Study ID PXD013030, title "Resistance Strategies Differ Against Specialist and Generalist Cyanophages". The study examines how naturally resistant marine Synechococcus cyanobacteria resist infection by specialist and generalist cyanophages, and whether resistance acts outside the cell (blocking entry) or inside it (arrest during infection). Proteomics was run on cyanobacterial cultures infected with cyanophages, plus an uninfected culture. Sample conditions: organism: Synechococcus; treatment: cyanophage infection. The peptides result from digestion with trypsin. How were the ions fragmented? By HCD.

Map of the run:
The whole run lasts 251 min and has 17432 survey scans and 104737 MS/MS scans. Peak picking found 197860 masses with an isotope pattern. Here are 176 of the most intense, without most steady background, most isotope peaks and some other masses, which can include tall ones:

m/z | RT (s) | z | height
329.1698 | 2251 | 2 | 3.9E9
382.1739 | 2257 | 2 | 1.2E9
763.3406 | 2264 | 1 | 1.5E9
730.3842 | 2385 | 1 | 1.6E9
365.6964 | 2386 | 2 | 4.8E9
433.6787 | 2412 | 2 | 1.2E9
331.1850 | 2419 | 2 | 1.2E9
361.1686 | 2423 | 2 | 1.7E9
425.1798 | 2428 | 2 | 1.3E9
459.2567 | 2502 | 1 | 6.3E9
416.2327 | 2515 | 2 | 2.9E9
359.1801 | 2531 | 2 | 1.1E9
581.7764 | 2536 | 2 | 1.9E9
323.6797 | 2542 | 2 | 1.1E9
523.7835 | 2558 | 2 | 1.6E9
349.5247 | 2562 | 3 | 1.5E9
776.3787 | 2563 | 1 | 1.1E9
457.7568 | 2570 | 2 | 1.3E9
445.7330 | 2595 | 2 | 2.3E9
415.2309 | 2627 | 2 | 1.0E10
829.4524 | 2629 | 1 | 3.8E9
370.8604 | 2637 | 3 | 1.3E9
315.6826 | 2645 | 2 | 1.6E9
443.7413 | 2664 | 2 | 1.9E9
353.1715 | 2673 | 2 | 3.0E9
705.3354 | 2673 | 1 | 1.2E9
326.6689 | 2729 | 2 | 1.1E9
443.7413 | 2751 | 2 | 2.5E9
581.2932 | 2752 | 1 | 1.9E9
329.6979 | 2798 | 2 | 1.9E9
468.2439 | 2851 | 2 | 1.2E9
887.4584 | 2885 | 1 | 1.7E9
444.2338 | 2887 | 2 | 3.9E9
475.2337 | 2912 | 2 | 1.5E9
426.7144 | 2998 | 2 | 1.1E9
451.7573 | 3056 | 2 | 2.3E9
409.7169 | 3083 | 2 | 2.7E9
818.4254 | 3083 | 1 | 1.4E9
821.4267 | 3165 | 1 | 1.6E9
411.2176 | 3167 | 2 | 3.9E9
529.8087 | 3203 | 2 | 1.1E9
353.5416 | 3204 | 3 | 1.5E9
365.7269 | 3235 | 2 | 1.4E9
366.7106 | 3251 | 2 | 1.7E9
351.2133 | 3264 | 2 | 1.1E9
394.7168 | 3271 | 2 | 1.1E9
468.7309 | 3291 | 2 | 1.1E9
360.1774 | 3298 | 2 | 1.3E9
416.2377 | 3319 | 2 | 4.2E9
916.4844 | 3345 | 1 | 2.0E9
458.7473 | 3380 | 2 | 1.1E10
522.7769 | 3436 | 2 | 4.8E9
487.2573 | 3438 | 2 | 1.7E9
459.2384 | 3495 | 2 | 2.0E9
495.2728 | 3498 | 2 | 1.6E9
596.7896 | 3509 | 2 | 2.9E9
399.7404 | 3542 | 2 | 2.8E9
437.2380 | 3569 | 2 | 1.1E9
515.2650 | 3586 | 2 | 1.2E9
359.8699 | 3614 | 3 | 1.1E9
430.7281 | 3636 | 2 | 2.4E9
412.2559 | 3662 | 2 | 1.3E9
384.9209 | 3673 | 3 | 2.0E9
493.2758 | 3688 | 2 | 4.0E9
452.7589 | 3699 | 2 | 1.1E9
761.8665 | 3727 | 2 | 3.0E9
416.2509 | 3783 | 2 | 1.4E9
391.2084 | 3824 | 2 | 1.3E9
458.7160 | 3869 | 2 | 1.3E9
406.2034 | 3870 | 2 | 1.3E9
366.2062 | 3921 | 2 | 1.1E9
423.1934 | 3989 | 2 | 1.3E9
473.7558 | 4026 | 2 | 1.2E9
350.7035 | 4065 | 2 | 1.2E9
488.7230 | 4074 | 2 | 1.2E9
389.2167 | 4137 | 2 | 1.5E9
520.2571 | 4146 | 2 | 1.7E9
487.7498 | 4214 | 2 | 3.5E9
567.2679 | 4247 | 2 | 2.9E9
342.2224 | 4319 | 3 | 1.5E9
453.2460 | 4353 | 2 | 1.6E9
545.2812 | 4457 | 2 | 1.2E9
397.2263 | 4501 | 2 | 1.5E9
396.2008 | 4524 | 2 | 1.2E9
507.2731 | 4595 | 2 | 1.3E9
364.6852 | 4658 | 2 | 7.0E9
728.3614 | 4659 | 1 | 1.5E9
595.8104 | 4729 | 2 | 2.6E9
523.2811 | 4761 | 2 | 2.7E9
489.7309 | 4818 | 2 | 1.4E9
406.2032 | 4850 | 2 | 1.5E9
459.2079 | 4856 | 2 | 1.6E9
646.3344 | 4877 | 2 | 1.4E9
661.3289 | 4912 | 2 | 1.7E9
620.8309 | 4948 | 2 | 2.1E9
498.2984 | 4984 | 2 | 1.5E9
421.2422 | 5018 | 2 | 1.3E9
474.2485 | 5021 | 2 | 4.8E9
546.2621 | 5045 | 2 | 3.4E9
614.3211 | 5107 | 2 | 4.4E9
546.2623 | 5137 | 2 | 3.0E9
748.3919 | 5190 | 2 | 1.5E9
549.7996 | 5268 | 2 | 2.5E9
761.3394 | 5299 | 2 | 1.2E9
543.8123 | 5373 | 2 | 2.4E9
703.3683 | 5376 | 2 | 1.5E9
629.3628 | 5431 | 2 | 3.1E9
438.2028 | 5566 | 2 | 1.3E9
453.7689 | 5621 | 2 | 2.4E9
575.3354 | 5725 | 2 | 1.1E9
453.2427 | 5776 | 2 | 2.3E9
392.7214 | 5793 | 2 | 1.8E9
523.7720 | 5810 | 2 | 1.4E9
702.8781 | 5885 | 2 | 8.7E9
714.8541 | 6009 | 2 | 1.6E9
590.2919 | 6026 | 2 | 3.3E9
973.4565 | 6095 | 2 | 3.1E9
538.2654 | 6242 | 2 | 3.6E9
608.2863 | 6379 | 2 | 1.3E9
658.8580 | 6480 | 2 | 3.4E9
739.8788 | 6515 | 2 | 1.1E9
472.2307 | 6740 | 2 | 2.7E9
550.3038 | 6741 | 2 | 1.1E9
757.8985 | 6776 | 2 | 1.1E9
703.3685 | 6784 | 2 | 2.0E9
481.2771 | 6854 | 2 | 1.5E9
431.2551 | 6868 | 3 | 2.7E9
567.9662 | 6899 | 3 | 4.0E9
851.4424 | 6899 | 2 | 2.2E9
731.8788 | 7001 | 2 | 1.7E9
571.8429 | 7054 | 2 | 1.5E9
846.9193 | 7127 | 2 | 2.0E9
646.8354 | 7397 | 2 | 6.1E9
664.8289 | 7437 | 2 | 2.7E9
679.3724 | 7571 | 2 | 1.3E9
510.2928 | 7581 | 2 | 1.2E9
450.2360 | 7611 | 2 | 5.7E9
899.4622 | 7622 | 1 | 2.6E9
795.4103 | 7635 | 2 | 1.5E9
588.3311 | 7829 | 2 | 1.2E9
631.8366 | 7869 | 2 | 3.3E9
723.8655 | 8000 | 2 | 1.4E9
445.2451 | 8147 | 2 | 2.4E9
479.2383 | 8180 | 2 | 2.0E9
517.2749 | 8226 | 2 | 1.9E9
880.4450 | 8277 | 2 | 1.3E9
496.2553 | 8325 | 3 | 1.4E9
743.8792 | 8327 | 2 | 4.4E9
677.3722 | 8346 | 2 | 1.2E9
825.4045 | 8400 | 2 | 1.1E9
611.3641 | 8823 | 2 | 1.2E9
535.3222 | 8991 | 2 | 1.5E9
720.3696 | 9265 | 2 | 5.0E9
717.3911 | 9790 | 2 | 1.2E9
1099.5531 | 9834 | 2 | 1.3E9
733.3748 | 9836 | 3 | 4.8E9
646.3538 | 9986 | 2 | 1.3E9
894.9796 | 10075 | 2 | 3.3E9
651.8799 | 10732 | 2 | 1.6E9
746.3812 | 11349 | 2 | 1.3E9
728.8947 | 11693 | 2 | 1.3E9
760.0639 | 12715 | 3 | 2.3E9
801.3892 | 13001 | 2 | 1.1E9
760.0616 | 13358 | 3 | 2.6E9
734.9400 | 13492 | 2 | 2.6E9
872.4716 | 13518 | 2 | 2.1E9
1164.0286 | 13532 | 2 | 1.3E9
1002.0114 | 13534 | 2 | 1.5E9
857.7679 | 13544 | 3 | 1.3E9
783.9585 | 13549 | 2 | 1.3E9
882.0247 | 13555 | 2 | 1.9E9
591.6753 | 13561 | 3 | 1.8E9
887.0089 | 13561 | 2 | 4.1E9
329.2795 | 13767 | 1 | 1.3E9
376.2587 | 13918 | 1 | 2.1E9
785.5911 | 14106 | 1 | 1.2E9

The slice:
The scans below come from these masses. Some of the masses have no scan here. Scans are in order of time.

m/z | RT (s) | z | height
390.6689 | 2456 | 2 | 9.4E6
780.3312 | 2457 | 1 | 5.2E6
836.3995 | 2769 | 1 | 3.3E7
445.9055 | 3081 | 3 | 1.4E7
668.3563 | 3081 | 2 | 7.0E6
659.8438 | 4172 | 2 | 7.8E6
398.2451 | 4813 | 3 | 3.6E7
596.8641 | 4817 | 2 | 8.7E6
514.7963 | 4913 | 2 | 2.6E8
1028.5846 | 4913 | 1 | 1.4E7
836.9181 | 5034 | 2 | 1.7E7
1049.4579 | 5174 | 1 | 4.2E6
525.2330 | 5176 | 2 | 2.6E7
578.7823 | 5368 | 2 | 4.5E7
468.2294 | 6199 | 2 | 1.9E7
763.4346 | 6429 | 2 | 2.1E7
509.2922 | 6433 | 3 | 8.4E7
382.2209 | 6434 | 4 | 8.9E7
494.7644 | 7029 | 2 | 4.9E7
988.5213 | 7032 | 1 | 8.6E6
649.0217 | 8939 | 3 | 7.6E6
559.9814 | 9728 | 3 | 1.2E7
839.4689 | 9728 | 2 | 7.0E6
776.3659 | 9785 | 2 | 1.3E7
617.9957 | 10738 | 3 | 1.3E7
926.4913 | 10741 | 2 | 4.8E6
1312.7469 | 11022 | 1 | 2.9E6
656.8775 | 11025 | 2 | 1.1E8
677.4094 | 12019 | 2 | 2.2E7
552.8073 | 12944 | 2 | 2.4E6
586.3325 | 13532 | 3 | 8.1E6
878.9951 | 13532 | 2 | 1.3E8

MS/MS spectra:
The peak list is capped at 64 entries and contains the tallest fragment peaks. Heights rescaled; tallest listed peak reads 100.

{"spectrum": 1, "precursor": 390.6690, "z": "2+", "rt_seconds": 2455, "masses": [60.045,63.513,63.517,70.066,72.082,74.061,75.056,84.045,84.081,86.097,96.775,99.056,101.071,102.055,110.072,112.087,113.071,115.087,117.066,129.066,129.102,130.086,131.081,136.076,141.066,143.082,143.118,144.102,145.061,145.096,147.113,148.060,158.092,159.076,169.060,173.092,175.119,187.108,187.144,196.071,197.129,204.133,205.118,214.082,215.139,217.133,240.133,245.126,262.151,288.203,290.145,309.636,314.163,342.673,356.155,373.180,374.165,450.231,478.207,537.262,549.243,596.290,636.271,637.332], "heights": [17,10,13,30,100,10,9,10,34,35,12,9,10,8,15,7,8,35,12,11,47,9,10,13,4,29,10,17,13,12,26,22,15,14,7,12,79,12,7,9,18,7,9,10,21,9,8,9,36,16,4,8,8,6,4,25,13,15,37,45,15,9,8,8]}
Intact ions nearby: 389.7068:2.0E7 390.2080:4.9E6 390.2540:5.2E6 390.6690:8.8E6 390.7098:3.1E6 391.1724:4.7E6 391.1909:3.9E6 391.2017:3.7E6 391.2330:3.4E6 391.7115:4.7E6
Proposed peptide: GSSAGMDR
Assignment confidence: 0.95
Fragment matches: y_1 at 175.119, y_2 at 290.145, y_4 at 478.207, y_5 at 549.243, y_6 at 636.271, b_2 at 145.061, y_1-NH3 at 158.092, y_6-H2O^2 at 309.636, b_3-H2O at 214.082, a_2 at 117.066, immonium S at 60.045, immonium R-NH3 at 112.087

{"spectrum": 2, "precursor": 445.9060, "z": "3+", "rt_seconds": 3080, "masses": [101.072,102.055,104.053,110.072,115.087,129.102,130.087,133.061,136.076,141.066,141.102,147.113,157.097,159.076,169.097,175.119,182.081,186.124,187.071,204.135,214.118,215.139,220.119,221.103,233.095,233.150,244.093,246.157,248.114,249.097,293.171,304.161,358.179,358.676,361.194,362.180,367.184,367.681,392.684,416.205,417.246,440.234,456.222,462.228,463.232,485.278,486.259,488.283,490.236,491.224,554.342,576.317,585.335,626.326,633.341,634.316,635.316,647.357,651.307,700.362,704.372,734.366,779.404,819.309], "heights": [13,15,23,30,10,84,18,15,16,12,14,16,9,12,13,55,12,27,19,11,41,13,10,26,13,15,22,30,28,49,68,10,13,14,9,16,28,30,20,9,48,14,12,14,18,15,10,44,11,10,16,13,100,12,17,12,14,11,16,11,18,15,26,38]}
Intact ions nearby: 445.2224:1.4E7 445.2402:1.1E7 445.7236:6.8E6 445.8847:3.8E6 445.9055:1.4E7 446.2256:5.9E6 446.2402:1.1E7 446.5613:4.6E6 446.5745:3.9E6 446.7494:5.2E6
Proposed peptide: QHIEKDPALER
Assignment confidence: 0.99
Fragment matches: y_1 at 175.119, y_2 at 304.161, y_3 at 417.246, y_4 at 488.283, y_5 at 585.335, y_5^2 at 293.171, y_6 at 700.362, b_2-H2O at 248.114, b_2-NH3 at 249.097, b_3-NH3 at 362.180, b_4-H2O at 490.236, b_4-NH3 at 491.224, b_6-H2O^2 at 367.184, b_6-NH3^2 at 367.681, b_7-NH3^2 at 416.205, a_1 at 101.072, p-NH3^3 at 440.234, internal PA-CO at 141.102, internal PA at 169.097, internal IEKD at 486.259, immonium E at 102.055, immonium H at 110.072

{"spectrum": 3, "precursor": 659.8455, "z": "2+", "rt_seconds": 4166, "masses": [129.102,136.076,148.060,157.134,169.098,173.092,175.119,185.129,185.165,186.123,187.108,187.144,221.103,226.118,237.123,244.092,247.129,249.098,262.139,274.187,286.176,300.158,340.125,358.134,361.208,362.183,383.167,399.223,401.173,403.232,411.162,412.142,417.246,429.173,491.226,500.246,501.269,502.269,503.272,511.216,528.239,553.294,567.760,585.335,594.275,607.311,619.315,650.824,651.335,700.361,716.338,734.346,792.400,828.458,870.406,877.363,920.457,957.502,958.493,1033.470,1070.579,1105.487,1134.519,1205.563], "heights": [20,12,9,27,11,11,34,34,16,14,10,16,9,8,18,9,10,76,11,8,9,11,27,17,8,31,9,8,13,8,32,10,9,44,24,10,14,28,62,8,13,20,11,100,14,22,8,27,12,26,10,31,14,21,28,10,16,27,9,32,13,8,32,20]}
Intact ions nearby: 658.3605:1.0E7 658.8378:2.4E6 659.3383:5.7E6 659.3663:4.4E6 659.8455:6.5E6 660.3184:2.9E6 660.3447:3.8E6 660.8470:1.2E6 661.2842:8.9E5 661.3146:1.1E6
Compared with scan 2, this peptide measures about 17.02 Da lighter. The peaks in common include scan 2's y_1, y_3, y_5 and y_6.
Proposed peptide: [-17.0265]-QHIEKDPALER
Assignment confidence: 0.90
Fragment matches: y_1 at 175.119, y_3 at 417.246, y_5 at 585.335, y_6 at 700.361, y_7 at 828.458, y_8 at 957.502, y_9 at 1070.579, b_2 at 249.098, b_3 at 362.183, b_4 at 491.226, b_5 at 619.315, b_6 at 734.346, b_6-H2O at 716.338, a_2 at 221.103, p-NH3^2 at 651.335, y_8 M+1 at 958.493

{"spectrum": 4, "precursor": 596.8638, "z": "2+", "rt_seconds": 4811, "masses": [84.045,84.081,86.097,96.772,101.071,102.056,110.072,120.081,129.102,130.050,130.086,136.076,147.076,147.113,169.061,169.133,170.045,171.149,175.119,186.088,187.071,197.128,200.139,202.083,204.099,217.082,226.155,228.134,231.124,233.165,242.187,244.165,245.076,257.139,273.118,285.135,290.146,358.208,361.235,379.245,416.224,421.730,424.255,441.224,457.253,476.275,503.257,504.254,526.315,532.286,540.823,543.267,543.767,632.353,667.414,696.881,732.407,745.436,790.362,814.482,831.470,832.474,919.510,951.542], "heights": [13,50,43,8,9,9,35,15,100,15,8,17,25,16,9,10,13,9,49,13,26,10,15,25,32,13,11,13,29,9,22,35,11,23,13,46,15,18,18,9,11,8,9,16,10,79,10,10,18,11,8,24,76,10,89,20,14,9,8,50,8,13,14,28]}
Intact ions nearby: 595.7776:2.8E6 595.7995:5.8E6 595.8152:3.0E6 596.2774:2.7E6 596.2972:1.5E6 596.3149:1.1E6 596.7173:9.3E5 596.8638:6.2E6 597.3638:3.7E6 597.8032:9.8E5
Proposed peptide: LKHFPLVNPK
Assignment confidence: 0.99
Fragment matches: y_1 at 147.113, y_2 at 244.165, y_3 at 358.208, y_6 at 667.414, y_7 at 814.482, y_8 at 951.542, y_8^2 at 476.275, b_2 at 242.187, b_3 at 379.245, b_4 at 526.315, y_1-H2O at 129.102, y_1-NH3 at 130.086, y_2-H2O at 226.155, b_3-H2O at 361.235, internal PLVN at 424.255, immonium K-NH3 at 84.081, immonium L/I at 86.097, immonium H at 110.072, immonium F at 120.081

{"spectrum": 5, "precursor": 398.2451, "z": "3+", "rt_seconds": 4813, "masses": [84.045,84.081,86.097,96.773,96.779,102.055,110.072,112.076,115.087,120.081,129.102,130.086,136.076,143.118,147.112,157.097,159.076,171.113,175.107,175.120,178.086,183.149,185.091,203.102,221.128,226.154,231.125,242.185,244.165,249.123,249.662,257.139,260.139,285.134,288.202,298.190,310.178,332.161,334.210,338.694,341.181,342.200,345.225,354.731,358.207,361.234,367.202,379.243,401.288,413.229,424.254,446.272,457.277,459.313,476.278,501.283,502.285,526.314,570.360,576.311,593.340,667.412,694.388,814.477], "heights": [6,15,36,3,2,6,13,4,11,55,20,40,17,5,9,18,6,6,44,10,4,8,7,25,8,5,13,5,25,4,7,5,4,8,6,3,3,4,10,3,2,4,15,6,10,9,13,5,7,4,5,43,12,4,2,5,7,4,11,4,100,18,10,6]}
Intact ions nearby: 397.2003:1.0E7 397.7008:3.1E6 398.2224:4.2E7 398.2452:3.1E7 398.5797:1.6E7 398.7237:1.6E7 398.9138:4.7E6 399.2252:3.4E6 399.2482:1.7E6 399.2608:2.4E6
The same neutral mass as scan 4, in a different charge state and at about the same time. Recurring here: scan 4's b_3, b_4, y_1, y_2, y_3, y_6, y_7 and y_8^2.
Proposed peptide: LKHFPLVNPK
Assignment confidence: 0.99
Fragment matches: y_1 at 147.112, y_2 at 244.165, y_3 at 358.207, y_4 at 457.277, y_5 at 570.360, y_6 at 667.412, y_6^2 at 334.210, y_7 at 814.477, y_8^2 at 476.278, b_2 at 242.185, b_3 at 379.243, b_4 at 526.314, y_1-H2O at 129.102, y_1-NH3 at 130.086, y_2-H2O at 226.154, y_3-NH3 at 341.181, b_3-H2O at 361.234, internal KHF at 413.229, internal PLVN at 424.254, immonium K-NH3 at 84.081, immonium L/I at 86.097, immonium H at 110.072, immonium F at 120.081

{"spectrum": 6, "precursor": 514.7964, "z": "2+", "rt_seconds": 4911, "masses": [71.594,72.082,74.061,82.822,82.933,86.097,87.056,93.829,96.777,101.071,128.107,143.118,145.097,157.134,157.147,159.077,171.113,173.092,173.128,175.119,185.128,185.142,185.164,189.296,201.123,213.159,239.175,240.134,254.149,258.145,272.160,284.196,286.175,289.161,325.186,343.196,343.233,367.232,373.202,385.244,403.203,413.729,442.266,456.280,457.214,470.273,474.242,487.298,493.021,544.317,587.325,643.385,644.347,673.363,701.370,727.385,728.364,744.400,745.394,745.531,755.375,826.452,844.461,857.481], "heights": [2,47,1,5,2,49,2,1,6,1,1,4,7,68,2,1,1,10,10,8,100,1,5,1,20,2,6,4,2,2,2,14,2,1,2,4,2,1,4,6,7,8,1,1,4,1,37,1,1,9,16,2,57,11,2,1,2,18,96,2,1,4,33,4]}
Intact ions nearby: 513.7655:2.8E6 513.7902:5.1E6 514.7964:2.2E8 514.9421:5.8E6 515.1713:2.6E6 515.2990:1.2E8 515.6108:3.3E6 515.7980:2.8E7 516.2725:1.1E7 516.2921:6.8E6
Proposed peptide: ALVTGIANNR
Assignment confidence: 0.99
Fragment matches: y_1 at 175.119, y_2 at 289.161, y_3 at 403.203, y_4 at 474.242, y_5 at 587.325, y_6 at 644.347, y_7 at 745.394, y_7^2 at 373.202, y_8 at 844.461, b_2 at 185.128, b_3 at 284.196, b_4 at 385.244, b_5 at 442.266, y_4-NH3 at 457.214, y_7-H2O at 727.385, y_7-NH3 at 728.364, y_8-H2O at 826.452, y_8-H2O^2 at 413.729, y_9-H2O^2 at 470.273, b_4-H2O at 367.232, a_2 at 157.134, internal GI-CO at 143.118, internal TG at 159.077, internal GI at 171.113, internal VT-CO at 173.128, internal LV-CO at 185.164, internal VT at 201.123, internal LV at 213.159, internal VTG-H2O at 240.134, internal TGI-H2O at 254.149, internal VTG at 258.145, internal TGI at 272.160, internal TGIA at 343.196, immonium V at 72.082, immonium T at 74.061, immonium L/I at 86.097, immonium N at 87.056

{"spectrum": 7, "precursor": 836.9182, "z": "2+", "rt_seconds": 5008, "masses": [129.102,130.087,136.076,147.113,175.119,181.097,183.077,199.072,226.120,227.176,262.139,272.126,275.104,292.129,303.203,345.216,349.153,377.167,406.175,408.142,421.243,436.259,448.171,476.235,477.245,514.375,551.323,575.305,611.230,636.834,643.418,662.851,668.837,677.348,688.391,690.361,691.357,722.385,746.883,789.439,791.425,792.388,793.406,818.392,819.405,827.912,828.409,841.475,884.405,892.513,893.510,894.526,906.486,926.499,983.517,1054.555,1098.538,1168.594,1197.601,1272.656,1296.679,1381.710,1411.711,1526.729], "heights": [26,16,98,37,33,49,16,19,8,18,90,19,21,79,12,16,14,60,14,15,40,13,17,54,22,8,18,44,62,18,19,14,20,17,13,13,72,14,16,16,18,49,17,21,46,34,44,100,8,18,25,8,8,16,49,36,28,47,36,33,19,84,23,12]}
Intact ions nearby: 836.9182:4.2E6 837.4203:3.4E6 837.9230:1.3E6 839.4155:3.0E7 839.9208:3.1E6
Proposed peptide: YQGGVNAGHTIVVDDK
Assignment confidence: 0.99
Fragment matches: y_1 at 147.113, y_2 at 262.139, y_3 at 377.167, y_4 at 476.235, y_5 at 575.305, y_6 at 688.391, y_7 at 789.439, y_8 at 926.499, y_9 at 983.517, y_10 at 1054.555, y_11 at 1168.594, y_13^2 at 662.851, y_14 at 1381.710, y_14^2 at 691.357, b_2 at 292.129, b_3 at 349.153, b_4 at 406.175, b_9 at 884.405, b_11 at 1098.538, b_12 at 1197.601, b_13 at 1296.679, b_14 at 1411.711, b_15 at 1526.729, y_1-H2O at 129.102, y_1-NH3 at 130.087, y_15-NH3^2 at 746.883, b_2-NH3 at 275.104, p-H2O^2 at 827.912, p-NH3^2 at 828.409, immonium Y at 136.076, y_4 M+1 at 477.245

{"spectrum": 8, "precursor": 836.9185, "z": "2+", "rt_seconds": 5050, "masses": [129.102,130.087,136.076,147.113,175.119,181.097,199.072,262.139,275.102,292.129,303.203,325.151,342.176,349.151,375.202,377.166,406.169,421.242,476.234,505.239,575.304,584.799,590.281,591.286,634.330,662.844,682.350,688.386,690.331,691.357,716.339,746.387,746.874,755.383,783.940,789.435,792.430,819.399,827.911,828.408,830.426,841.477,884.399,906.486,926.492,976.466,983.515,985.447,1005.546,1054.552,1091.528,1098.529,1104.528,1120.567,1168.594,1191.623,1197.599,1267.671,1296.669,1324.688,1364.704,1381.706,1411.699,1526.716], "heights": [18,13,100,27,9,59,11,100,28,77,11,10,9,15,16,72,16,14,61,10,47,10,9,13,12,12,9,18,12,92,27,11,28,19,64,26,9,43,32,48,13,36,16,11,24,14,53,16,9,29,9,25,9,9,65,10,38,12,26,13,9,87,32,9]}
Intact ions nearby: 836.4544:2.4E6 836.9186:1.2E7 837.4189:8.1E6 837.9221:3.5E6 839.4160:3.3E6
The same precursor as scan 7. Recurring here: scan 7's y_7, y_8, y_9, y_10, y_11, y_13^2, y_14 and y_14^2.
Proposed peptide: YQGGVNAGHTIVVDDK
Assignment confidence: 0.99
Fragment matches: y_1 at 147.113, y_2 at 262.139, y_3 at 377.166, y_4 at 476.234, y_5 at 575.304, y_6 at 688.386, y_7 at 789.435, y_8 at 926.492, y_9 at 983.515, y_10 at 1054.552, y_11 at 1168.594, y_11^2 at 584.799, y_12 at 1267.671, y_12^2 at 634.330, y_13 at 1324.688, y_13^2 at 662.844, y_14 at 1381.706, y_14^2 at 691.357, y_15^2 at 755.383, b_2 at 292.129, b_3 at 349.151, b_4 at 406.169, b_5 at 505.239, b_9 at 884.399, b_10 at 985.447, b_11 at 1098.529, b_12 at 1197.599, b_13 at 1296.669, b_14 at 1411.699, b_15 at 1526.716, y_1-H2O at 129.102, y_1-NH3 at 130.087, y_14-H2O^2 at 682.350, y_15-H2O^2 at 746.387, y_15-NH3^2 at 746.874, b_2-NH3 at 275.102, p-H2O^2 at 827.911, p-NH3^2 at 828.408, internal QGGV at 342.176, immonium Y at 136.076

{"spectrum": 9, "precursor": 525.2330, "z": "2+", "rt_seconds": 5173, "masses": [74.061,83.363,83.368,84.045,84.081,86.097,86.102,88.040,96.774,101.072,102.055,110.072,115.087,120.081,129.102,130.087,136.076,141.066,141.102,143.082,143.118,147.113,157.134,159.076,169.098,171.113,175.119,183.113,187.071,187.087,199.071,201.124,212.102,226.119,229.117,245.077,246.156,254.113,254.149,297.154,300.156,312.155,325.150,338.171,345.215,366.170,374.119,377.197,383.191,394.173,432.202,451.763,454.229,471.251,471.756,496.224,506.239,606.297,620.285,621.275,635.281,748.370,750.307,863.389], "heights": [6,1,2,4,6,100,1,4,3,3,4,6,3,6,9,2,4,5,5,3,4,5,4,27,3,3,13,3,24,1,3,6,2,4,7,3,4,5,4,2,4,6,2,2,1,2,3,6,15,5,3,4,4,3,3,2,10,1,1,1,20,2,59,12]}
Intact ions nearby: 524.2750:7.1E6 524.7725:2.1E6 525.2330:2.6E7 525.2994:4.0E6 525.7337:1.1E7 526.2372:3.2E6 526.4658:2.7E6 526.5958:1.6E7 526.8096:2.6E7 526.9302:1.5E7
Proposed peptide: DAIDEEMAR
Assignment confidence: 0.99
Fragment matches: y_1 at 175.119, y_2 at 246.156, y_3 at 377.197, y_4 at 506.239, y_5 at 635.281, y_6 at 750.307, y_7 at 863.389, y_7^2 at 432.202, b_2 at 187.071, b_3 at 300.156, a_1 at 88.040, a_2 at 159.076, internal ID-CO at 201.124, internal ID at 229.117, internal DE at 245.077, internal DEE at 374.119, immonium E-H2O at 84.045, immonium L/I at 86.097, immonium E at 102.055

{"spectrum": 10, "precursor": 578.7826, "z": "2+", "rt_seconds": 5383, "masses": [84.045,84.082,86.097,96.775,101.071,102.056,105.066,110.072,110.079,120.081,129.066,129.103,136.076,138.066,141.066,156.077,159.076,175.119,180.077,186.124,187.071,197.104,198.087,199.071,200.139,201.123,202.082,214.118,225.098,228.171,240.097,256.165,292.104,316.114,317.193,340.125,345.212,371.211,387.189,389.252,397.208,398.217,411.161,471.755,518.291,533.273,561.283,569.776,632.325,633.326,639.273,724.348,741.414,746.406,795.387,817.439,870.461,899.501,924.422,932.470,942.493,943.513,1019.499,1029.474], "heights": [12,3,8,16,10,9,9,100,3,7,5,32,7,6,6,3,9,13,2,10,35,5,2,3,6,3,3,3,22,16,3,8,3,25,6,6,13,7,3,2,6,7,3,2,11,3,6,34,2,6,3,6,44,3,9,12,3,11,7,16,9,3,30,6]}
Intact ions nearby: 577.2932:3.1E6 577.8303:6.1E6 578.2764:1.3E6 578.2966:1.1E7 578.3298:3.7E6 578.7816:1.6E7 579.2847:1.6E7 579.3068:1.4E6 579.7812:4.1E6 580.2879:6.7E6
Proposed peptide: HSDALDELTR
Assignment confidence: 0.99
Fragment matches: y_1 at 175.119, y_3 at 389.252, y_4 at 518.291, y_5 at 633.326, y_6 at 746.406, y_7 at 817.439, y_8 at 932.470, y_9 at 1019.499, b_2 at 225.098, b_3 at 340.125, b_4 at 411.161, b_6 at 639.273, a_2 at 197.104, p-H2O^2 at 569.776, internal SDAL at 387.189, immonium E-H2O at 84.045, immonium L/I at 86.097, immonium E at 102.056, immonium H at 110.072

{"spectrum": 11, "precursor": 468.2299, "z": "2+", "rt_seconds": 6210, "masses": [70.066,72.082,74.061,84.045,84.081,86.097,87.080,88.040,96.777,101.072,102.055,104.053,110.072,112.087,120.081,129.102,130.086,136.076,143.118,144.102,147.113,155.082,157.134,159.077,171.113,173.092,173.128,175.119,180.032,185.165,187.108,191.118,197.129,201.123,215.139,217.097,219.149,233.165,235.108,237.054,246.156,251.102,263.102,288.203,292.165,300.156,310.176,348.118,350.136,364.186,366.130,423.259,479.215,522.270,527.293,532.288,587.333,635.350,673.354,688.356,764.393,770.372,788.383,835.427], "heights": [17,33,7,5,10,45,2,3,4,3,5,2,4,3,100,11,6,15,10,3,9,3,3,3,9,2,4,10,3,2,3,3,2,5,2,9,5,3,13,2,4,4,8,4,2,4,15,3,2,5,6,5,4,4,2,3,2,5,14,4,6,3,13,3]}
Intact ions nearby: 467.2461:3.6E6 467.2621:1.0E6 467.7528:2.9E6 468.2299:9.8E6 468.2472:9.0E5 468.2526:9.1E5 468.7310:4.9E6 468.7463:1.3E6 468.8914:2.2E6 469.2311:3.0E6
Proposed peptide: FDSYLYK
Assignment confidence: 0.99
Fragment matches: y_1 at 147.113, y_2 at 310.176, y_3 at 423.259, y_5 at 673.354, y_6 at 788.383, b_2 at 263.102, b_3 at 350.136, y_1-H2O at 129.102, y_1-NH3 at 130.086, y_2-H2O at 292.165, y_6-H2O at 770.372, a_2 at 235.108, internal SY at 251.102, internal DSY-H2O at 348.118, internal SYL at 364.186, internal DSY at 366.130, internal DSYL at 479.215, immonium K-NH3 at 84.081, immonium L/I at 86.097, immonium D at 88.040, immonium F at 120.081, immonium Y at 136.076

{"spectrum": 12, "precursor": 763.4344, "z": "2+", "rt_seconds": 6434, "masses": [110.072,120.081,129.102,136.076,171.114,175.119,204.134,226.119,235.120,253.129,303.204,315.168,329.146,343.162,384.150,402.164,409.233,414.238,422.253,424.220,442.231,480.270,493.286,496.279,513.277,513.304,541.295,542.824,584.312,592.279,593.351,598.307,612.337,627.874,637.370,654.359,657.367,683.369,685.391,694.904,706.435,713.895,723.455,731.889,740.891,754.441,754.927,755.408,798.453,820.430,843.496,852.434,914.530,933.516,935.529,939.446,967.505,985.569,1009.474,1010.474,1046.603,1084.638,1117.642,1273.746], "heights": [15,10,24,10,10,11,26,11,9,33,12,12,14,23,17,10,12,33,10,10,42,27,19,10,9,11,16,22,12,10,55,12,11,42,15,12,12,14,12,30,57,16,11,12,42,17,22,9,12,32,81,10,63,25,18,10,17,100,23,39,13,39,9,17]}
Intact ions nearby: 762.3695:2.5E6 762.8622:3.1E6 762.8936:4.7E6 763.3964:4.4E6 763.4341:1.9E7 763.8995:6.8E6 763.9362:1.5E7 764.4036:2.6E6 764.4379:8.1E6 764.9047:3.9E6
Proposed peptide: VGDGLVAAHIIARPH
Assignment confidence: 0.99
Fragment matches: y_2 at 253.129, y_3 at 409.233, y_4 at 480.270, y_5 at 593.351, y_6 at 706.435, y_7 at 843.496, y_7^2 at 422.253, y_8 at 914.530, y_9 at 985.569, y_9^2 at 493.286, y_10 at 1084.638, y_10^2 at 542.824, y_12^2 at 627.874, y_13^2 at 685.391, y_14^2 at 713.895, b_4 at 329.146, b_5 at 442.231, b_6 at 541.295, b_7 at 612.337, b_8 at 683.369, b_9 at 820.430, b_10 at 933.516, b_11 at 1046.603, b_12 at 1117.642, b_13 at 1273.746, b_13^2 at 637.370, y_2-H2O at 235.120, b_5-H2O at 424.220, a_2 at 129.102, a_5 at 414.238, a_6 at 513.304, p-H2O^2 at 754.441, p-NH3^2 at 754.927, internal GL at 171.114, internal GDGL at 343.162, immonium H at 110.072

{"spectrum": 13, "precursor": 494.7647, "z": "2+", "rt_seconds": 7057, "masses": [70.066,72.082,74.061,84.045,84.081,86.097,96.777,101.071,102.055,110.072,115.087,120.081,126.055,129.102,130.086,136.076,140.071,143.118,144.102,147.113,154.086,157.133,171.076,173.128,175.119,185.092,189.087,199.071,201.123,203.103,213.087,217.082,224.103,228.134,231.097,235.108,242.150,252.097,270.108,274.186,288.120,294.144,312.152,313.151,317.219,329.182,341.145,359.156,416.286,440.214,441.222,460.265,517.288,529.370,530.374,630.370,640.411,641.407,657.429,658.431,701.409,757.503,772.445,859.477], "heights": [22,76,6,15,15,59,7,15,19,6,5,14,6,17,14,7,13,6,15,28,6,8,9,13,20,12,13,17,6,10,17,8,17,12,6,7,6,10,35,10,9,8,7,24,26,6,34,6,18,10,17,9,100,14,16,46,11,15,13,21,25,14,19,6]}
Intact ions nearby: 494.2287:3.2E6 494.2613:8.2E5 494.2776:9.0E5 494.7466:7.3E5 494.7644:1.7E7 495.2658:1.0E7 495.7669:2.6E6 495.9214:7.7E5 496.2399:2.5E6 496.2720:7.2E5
Proposed peptide: ESAALGWVR
Assignment confidence: 0.99
Fragment matches: y_1 at 175.119, y_2 at 274.186, y_3 at 460.265, y_4 at 517.288, y_5 at 630.370, y_6 at 701.409, y_7 at 772.445, y_8 at 859.477, b_2 at 217.082, b_3 at 288.120, b_4 at 359.156, b_2-H2O at 199.071, b_3-H2O at 270.108, b_4-H2O at 341.145, a_1 at 102.055, a_2 at 189.087, internal ALG at 242.150, immonium V at 72.082, immonium E-H2O at 84.045, immonium L/I at 86.097

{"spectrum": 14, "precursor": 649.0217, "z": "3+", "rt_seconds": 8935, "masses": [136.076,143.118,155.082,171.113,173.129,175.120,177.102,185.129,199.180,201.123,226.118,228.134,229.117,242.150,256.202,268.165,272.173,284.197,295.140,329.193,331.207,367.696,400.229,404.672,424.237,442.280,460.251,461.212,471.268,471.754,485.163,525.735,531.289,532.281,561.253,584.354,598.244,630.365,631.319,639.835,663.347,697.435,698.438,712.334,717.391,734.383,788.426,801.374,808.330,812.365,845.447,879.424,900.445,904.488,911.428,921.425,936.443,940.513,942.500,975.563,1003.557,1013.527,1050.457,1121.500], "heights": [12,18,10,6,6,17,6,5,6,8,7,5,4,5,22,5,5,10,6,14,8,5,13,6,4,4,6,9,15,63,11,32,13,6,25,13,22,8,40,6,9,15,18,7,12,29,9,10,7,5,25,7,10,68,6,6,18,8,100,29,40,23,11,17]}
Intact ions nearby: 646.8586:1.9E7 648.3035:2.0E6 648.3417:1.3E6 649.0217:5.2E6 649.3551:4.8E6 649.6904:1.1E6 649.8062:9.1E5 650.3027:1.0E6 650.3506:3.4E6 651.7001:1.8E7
Proposed peptide: RETYLALGVPGASVAEGVR
Assignment confidence: 0.99
Fragment matches: y_1 at 175.120, y_3 at 331.207, y_4 at 460.251, y_5 at 531.289, y_7 at 717.391, y_8 at 788.426, y_9 at 845.447, y_10 at 942.500, y_10^2 at 471.754, b_5 at 663.347, b_6 at 734.383, b_6^2 at 367.696, b_7^2 at 424.237, b_8 at 904.488, b_9 at 1003.557, a_9 at 975.563, internal LG-CO at 143.118, internal PG at 155.082, internal LG at 171.113, internal LA at 185.129, internal PGA at 226.118, internal ALG at 242.150, immonium Y at 136.076

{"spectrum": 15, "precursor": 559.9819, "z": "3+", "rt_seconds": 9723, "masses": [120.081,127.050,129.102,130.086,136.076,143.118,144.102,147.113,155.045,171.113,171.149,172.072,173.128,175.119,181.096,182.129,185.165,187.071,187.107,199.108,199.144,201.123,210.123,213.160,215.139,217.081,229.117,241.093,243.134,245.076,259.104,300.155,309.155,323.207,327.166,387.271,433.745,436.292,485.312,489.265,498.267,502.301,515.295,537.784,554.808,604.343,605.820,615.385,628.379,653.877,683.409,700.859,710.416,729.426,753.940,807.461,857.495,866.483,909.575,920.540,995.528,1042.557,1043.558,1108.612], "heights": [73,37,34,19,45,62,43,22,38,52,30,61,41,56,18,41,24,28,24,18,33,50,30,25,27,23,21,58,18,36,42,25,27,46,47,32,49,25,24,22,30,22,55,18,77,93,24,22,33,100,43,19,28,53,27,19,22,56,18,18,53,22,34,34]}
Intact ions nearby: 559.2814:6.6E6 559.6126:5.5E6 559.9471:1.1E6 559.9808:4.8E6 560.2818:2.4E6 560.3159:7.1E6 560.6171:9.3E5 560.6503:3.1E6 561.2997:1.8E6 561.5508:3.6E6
Proposed peptide: GNSIVVIEHNLDVIR
Assignment confidence: 0.90
Competing matches: GNSVLVIEHNLDVIR (prob. 0.05)
More than one peptide fits the precursor and some of the fragments.
Fragment matches, taking the likeliest candidate: y_1 at 175.119, y_3 at 387.271, y_4 at 502.301, y_5 at 615.385, y_6 at 729.426, y_7 at 866.483, y_7^2 at 433.745, y_8 at 995.528, y_8^2 at 498.267, y_9 at 1108.612, y_9^2 at 554.808, y_10^2 at 604.343, y_11^2 at 653.877, y_12^2 at 710.416, y_13^2 at 753.940, b_2 at 172.072, b_3 at 259.104, b_7 at 683.409, y_8-H2O^2 at 489.265, b_2-NH3 at 155.045, b_3-H2O at 241.093, internal VV-CO at 171.149, internal SI-CO at 173.128, internal IV-CO at 185.165, internal VV at 199.144, internal SI at 201.123, internal IV at 213.160, internal IE-CO at 215.139, internal LD at 229.117, internal IE at 243.134

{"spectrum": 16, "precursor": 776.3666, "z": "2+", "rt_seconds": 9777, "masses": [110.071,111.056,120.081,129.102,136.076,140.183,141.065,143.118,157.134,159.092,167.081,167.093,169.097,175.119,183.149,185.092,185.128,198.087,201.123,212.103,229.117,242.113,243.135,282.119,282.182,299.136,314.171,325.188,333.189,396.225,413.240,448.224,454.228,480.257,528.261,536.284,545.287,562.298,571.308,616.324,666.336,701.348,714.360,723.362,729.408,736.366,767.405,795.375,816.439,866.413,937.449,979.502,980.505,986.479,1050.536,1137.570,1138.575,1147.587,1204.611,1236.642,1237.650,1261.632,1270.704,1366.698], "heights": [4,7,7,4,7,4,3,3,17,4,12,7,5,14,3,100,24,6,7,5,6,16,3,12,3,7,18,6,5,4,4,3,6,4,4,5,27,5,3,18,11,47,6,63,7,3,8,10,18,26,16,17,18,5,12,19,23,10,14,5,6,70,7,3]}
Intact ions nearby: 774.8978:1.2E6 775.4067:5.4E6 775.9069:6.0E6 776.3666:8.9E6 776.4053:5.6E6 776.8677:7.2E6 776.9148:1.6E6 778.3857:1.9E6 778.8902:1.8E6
Proposed peptide: unidentified

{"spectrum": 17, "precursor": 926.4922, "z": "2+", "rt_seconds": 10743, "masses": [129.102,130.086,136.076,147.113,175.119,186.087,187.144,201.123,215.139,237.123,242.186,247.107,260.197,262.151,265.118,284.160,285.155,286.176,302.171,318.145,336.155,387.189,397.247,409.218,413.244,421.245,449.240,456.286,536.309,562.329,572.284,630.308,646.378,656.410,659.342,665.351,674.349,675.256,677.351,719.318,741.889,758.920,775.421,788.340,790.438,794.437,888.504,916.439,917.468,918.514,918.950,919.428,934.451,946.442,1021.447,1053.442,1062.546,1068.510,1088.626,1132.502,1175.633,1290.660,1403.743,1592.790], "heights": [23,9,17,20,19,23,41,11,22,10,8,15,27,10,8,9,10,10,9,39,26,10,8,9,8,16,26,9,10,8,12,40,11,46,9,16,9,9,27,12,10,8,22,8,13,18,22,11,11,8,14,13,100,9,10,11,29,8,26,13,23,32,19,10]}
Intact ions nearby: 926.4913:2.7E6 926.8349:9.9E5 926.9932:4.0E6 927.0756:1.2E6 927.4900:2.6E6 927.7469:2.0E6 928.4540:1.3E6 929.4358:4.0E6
Proposed peptide: YTALLDLKPGDEFEIK
Assignment confidence: 0.99
Fragment matches: y_1 at 147.113, y_2 at 260.197, y_4 at 536.309, y_5 at 665.351, y_8 at 934.451, y_9 at 1062.546, y_10 at 1175.633, y_11 at 1290.660, y_12 at 1403.743, y_13^2 at 758.920, y_14^2 at 794.437, b_2 at 265.118, b_3 at 336.155, b_4 at 449.240, b_5 at 562.329, b_6 at 677.351, b_7 at 790.438, b_14 at 1592.790, y_1-H2O at 129.102, y_1-NH3 at 130.086, y_2-H2O at 242.186, y_8-H2O at 916.439, b_2-H2O at 247.107, b_3-H2O at 318.145, b_6-H2O at 659.342, a_2 at 237.123, a_4 at 421.245, internal TAL at 286.176, internal ALLD at 413.244, internal PGDEFE at 675.256, immonium Y at 136.076

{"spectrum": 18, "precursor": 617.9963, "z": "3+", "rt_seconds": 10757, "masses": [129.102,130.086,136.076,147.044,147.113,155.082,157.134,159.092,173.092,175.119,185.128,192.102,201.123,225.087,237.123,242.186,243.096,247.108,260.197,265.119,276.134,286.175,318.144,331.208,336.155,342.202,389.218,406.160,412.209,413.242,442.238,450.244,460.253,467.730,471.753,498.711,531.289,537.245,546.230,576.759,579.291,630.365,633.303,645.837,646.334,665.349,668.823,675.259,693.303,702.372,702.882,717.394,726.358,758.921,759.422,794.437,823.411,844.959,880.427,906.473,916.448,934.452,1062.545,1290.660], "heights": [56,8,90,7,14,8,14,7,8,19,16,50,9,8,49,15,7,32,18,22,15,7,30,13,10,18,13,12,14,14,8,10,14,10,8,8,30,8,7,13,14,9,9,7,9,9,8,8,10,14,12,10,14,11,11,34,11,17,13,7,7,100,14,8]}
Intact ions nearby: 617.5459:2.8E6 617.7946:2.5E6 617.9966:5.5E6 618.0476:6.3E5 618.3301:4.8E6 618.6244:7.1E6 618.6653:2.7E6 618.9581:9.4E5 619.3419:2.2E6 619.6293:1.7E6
Same neutral mass as scan 17, in a different charge state and at about the same time. The peaks in common include scan 17's y_1, y_2, y_5, y_8, y_9, y_11, y_13^2 and y_14^2.
Proposed peptide: YTALLDLKPGDEFEIK
Assignment confidence: 0.99
Fragment matches: y_1 at 147.113, y_2 at 260.197, y_5 at 665.349, y_8 at 934.452, y_8^2 at 467.730, y_9 at 1062.545, y_11 at 1290.660, y_11^2 at 645.837, y_12^2 at 702.372, y_13^2 at 758.921, y_14^2 at 794.437, y_15^2 at 844.959, b_2 at 265.119, b_3 at 336.155, y_1-H2O at 129.102, y_1-NH3 at 130.086, y_2-H2O at 242.186, y_8-H2O at 916.448, b_2-H2O at 247.108, b_3-H2O at 318.144, a_2 at 237.123, internal PG at 155.082, internal AL-CO at 157.134, internal TA at 173.092, internal AL at 185.128, internal TAL at 286.175, internal LLD at 342.202, internal EFE at 406.160, internal ALLD at 413.242, internal PGDEFE at 675.259, immonium Y at 136.076, y_11^2 M+1 at 646.334, y_12^2 M+1 at 702.882, y_13^2 M+1 at 759.422

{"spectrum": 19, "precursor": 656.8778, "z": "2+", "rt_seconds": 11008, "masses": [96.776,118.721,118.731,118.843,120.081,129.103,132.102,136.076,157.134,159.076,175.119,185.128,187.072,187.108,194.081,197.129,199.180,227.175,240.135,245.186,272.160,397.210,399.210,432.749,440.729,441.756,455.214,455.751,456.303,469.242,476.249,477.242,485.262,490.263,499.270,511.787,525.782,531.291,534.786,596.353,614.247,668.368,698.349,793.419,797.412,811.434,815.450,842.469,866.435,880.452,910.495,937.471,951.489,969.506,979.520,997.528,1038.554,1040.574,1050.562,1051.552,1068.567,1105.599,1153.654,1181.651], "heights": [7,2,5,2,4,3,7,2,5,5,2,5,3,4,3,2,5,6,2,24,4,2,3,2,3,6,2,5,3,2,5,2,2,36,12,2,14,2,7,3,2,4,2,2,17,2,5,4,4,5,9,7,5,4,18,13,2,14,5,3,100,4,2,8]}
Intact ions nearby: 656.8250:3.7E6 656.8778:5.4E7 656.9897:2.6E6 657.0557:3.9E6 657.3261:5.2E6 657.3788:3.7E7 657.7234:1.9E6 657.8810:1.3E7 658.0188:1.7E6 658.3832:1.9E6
Proposed peptide: VSIRPDEISAIL
Assignment confidence: 0.99
Fragment matches: y_1 at 132.102, y_2 at 245.186, b_2 at 187.108, b_6 at 668.368, b_7 at 797.412, b_7^2 at 399.210, b_8 at 910.495, b_8^2 at 455.751, b_9 at 997.528, b_9^2 at 499.270, b_10 at 1068.567, b_10^2 at 534.786, b_11 at 1181.651, y_2-H2O at 227.175, b_9-H2O at 979.520, b_9-H2O^2 at 490.263, b_10-H2O at 1050.562, b_10-NH3 at 1051.552, b_10-H2O^2 at 525.782, a_10 at 1040.574, a_11 at 1153.654, internal AI-CO at 157.134, internal SA at 159.076, internal AI at 185.128, internal ISA at 272.160, internal PDEI at 455.214

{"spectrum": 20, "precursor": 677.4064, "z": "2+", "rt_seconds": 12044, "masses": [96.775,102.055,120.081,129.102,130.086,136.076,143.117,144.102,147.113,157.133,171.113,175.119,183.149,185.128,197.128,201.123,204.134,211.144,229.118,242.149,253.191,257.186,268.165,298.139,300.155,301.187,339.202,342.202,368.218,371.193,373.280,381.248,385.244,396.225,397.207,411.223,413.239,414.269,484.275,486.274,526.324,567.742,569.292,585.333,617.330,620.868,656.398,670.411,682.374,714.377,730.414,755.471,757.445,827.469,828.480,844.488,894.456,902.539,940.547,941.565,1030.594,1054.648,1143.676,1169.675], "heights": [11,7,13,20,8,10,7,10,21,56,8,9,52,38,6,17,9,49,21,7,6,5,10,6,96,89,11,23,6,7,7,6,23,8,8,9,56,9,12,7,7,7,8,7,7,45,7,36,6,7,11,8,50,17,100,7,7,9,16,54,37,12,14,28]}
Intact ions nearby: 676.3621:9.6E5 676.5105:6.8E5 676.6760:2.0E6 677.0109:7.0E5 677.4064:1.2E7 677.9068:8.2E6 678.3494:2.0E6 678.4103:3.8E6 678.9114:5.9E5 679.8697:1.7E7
Proposed peptide: IPIGAFVEILPGK
Assignment confidence: 0.90
Fragment matches: y_1 at 147.113, y_2 at 204.134, y_3 at 301.187, y_4 at 414.269, y_6 at 656.398, y_7 at 755.471, y_8 at 902.539, y_10 at 1030.594, y_11 at 1143.676, y_12^2 at 620.868, b_2 at 211.144, b_4 at 381.248, b_8 at 827.469, b_9 at 940.547, y_1-H2O at 129.102, y_1-NH3 at 130.086, a_2 at 183.149, internal IGA at 242.149, internal PIG at 268.165, internal PIGA at 339.202, internal VEI at 342.202, internal PIGAF at 486.274, internal PIGAFV at 585.333, immonium E at 102.055, immonium F at 120.081

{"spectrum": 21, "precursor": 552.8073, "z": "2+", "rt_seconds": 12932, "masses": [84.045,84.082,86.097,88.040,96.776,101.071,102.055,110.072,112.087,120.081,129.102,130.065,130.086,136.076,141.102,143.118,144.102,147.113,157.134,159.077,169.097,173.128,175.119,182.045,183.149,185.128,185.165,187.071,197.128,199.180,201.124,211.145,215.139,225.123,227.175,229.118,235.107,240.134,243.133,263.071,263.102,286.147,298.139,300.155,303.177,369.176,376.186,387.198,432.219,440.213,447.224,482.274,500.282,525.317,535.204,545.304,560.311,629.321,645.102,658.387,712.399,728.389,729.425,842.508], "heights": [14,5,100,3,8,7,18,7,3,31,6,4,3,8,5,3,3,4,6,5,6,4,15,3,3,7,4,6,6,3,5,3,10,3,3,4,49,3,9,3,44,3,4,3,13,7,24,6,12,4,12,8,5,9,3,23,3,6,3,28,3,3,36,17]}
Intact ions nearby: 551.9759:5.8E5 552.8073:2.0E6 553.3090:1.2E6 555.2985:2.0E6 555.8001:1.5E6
Proposed peptide: DFLALLEQR
Assignment confidence: 0.99
Fragment matches: y_1 at 175.119, y_2 at 303.177, y_3 at 432.219, y_4 at 545.304, y_5 at 658.387, y_6 at 729.425, y_7 at 842.508, b_2 at 263.102, b_3 at 376.186, b_4 at 447.224, b_5 at 560.311, y_2-NH3 at 286.147, y_6-NH3 at 712.399, a_1 at 88.040, a_2 at 235.107, internal LA-CO at 157.134, internal LA at 185.128, internal LL-CO at 199.180, internal LE-CO at 215.139, internal LE-H2O at 225.123, internal LL at 227.175, internal LE at 243.133, immonium E-H2O at 84.045, immonium L/I at 86.097, immonium Q at 101.071, immonium E at 102.055, immonium R-NH3 at 112.087, immonium F at 120.081

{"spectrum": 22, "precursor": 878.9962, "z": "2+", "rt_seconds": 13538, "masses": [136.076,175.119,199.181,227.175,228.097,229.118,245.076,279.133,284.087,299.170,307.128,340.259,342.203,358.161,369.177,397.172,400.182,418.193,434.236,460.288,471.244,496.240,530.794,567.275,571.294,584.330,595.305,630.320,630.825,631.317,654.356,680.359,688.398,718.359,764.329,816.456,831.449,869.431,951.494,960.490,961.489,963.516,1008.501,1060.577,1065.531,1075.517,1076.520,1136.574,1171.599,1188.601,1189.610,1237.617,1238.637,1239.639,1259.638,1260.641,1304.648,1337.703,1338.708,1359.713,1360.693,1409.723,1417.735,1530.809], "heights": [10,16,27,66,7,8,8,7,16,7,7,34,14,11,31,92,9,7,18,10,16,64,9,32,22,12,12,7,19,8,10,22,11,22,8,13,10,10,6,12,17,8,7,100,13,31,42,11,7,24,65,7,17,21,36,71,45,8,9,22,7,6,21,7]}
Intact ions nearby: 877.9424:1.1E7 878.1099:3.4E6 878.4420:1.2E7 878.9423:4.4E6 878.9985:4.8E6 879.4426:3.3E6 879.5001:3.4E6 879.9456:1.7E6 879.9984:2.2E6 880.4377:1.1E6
Proposed peptide: LLLLDEPFGALDALTR
Assignment confidence: 0.99
Fragment matches: y_1 at 175.119, y_4 at 460.288, y_6 at 688.398, y_8 at 816.456, y_9 at 963.516, y_10 at 1060.577, y_10^2 at 530.794, y_11 at 1189.610, y_12 at 1304.648, y_13 at 1417.735, y_14 at 1530.809, b_2 at 227.175, b_3 at 340.259, y_11-H2O at 1171.599, a_2 at 199.181, internal LLD at 342.203, internal LDE at 358.161, internal LLDE at 471.244

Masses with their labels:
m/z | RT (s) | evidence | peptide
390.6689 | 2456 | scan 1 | GSSAGMDR
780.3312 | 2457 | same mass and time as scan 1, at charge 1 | GSSAGMDR
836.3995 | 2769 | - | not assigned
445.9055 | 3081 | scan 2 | QHIEKDPALER
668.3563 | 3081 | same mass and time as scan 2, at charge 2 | QHIEKDPALER
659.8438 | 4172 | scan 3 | [-17.0265]-QHIEKDPALER
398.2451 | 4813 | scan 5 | LKHFPLVNPK
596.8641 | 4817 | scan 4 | LKHFPLVNPK
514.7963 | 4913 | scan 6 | ALVTGIANNR
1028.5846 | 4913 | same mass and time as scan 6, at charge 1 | ALVTGIANNR
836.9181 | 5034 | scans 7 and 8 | YQGGVNAGHTIVVDDK
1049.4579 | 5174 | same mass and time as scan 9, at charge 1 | DAIDEEMAR
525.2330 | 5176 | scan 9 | DAIDEEMAR
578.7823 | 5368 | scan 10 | HSDALDELTR
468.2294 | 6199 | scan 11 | FDSYLYK
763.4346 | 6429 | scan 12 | VGDGLVAAHIIARPH
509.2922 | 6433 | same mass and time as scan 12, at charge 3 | VGDGLVAAHIIARPH
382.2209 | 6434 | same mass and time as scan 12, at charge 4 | VGDGLVAAHIIARPH
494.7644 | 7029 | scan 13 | ESAALGWVR
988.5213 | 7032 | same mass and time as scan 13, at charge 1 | ESAALGWVR
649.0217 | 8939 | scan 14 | RETYLALGVPGASVAEGVR
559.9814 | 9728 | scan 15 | GNSIVVIEHNLDVIR
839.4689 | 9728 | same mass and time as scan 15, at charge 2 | GNSIVVIEHNLDVIR
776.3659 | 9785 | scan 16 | not assigned
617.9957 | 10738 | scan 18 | YTALLDLKPGDEFEIK
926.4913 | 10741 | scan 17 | YTALLDLKPGDEFEIK
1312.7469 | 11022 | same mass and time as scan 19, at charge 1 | VSIRPDEISAIL
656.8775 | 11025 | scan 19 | VSIRPDEISAIL
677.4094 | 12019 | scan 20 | IPIGAFVEILPGK
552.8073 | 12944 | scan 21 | DFLALLEQR
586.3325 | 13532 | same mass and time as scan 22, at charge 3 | LLLLDEPFGALDALTR
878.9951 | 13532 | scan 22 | LLLLDEPFGALDALTR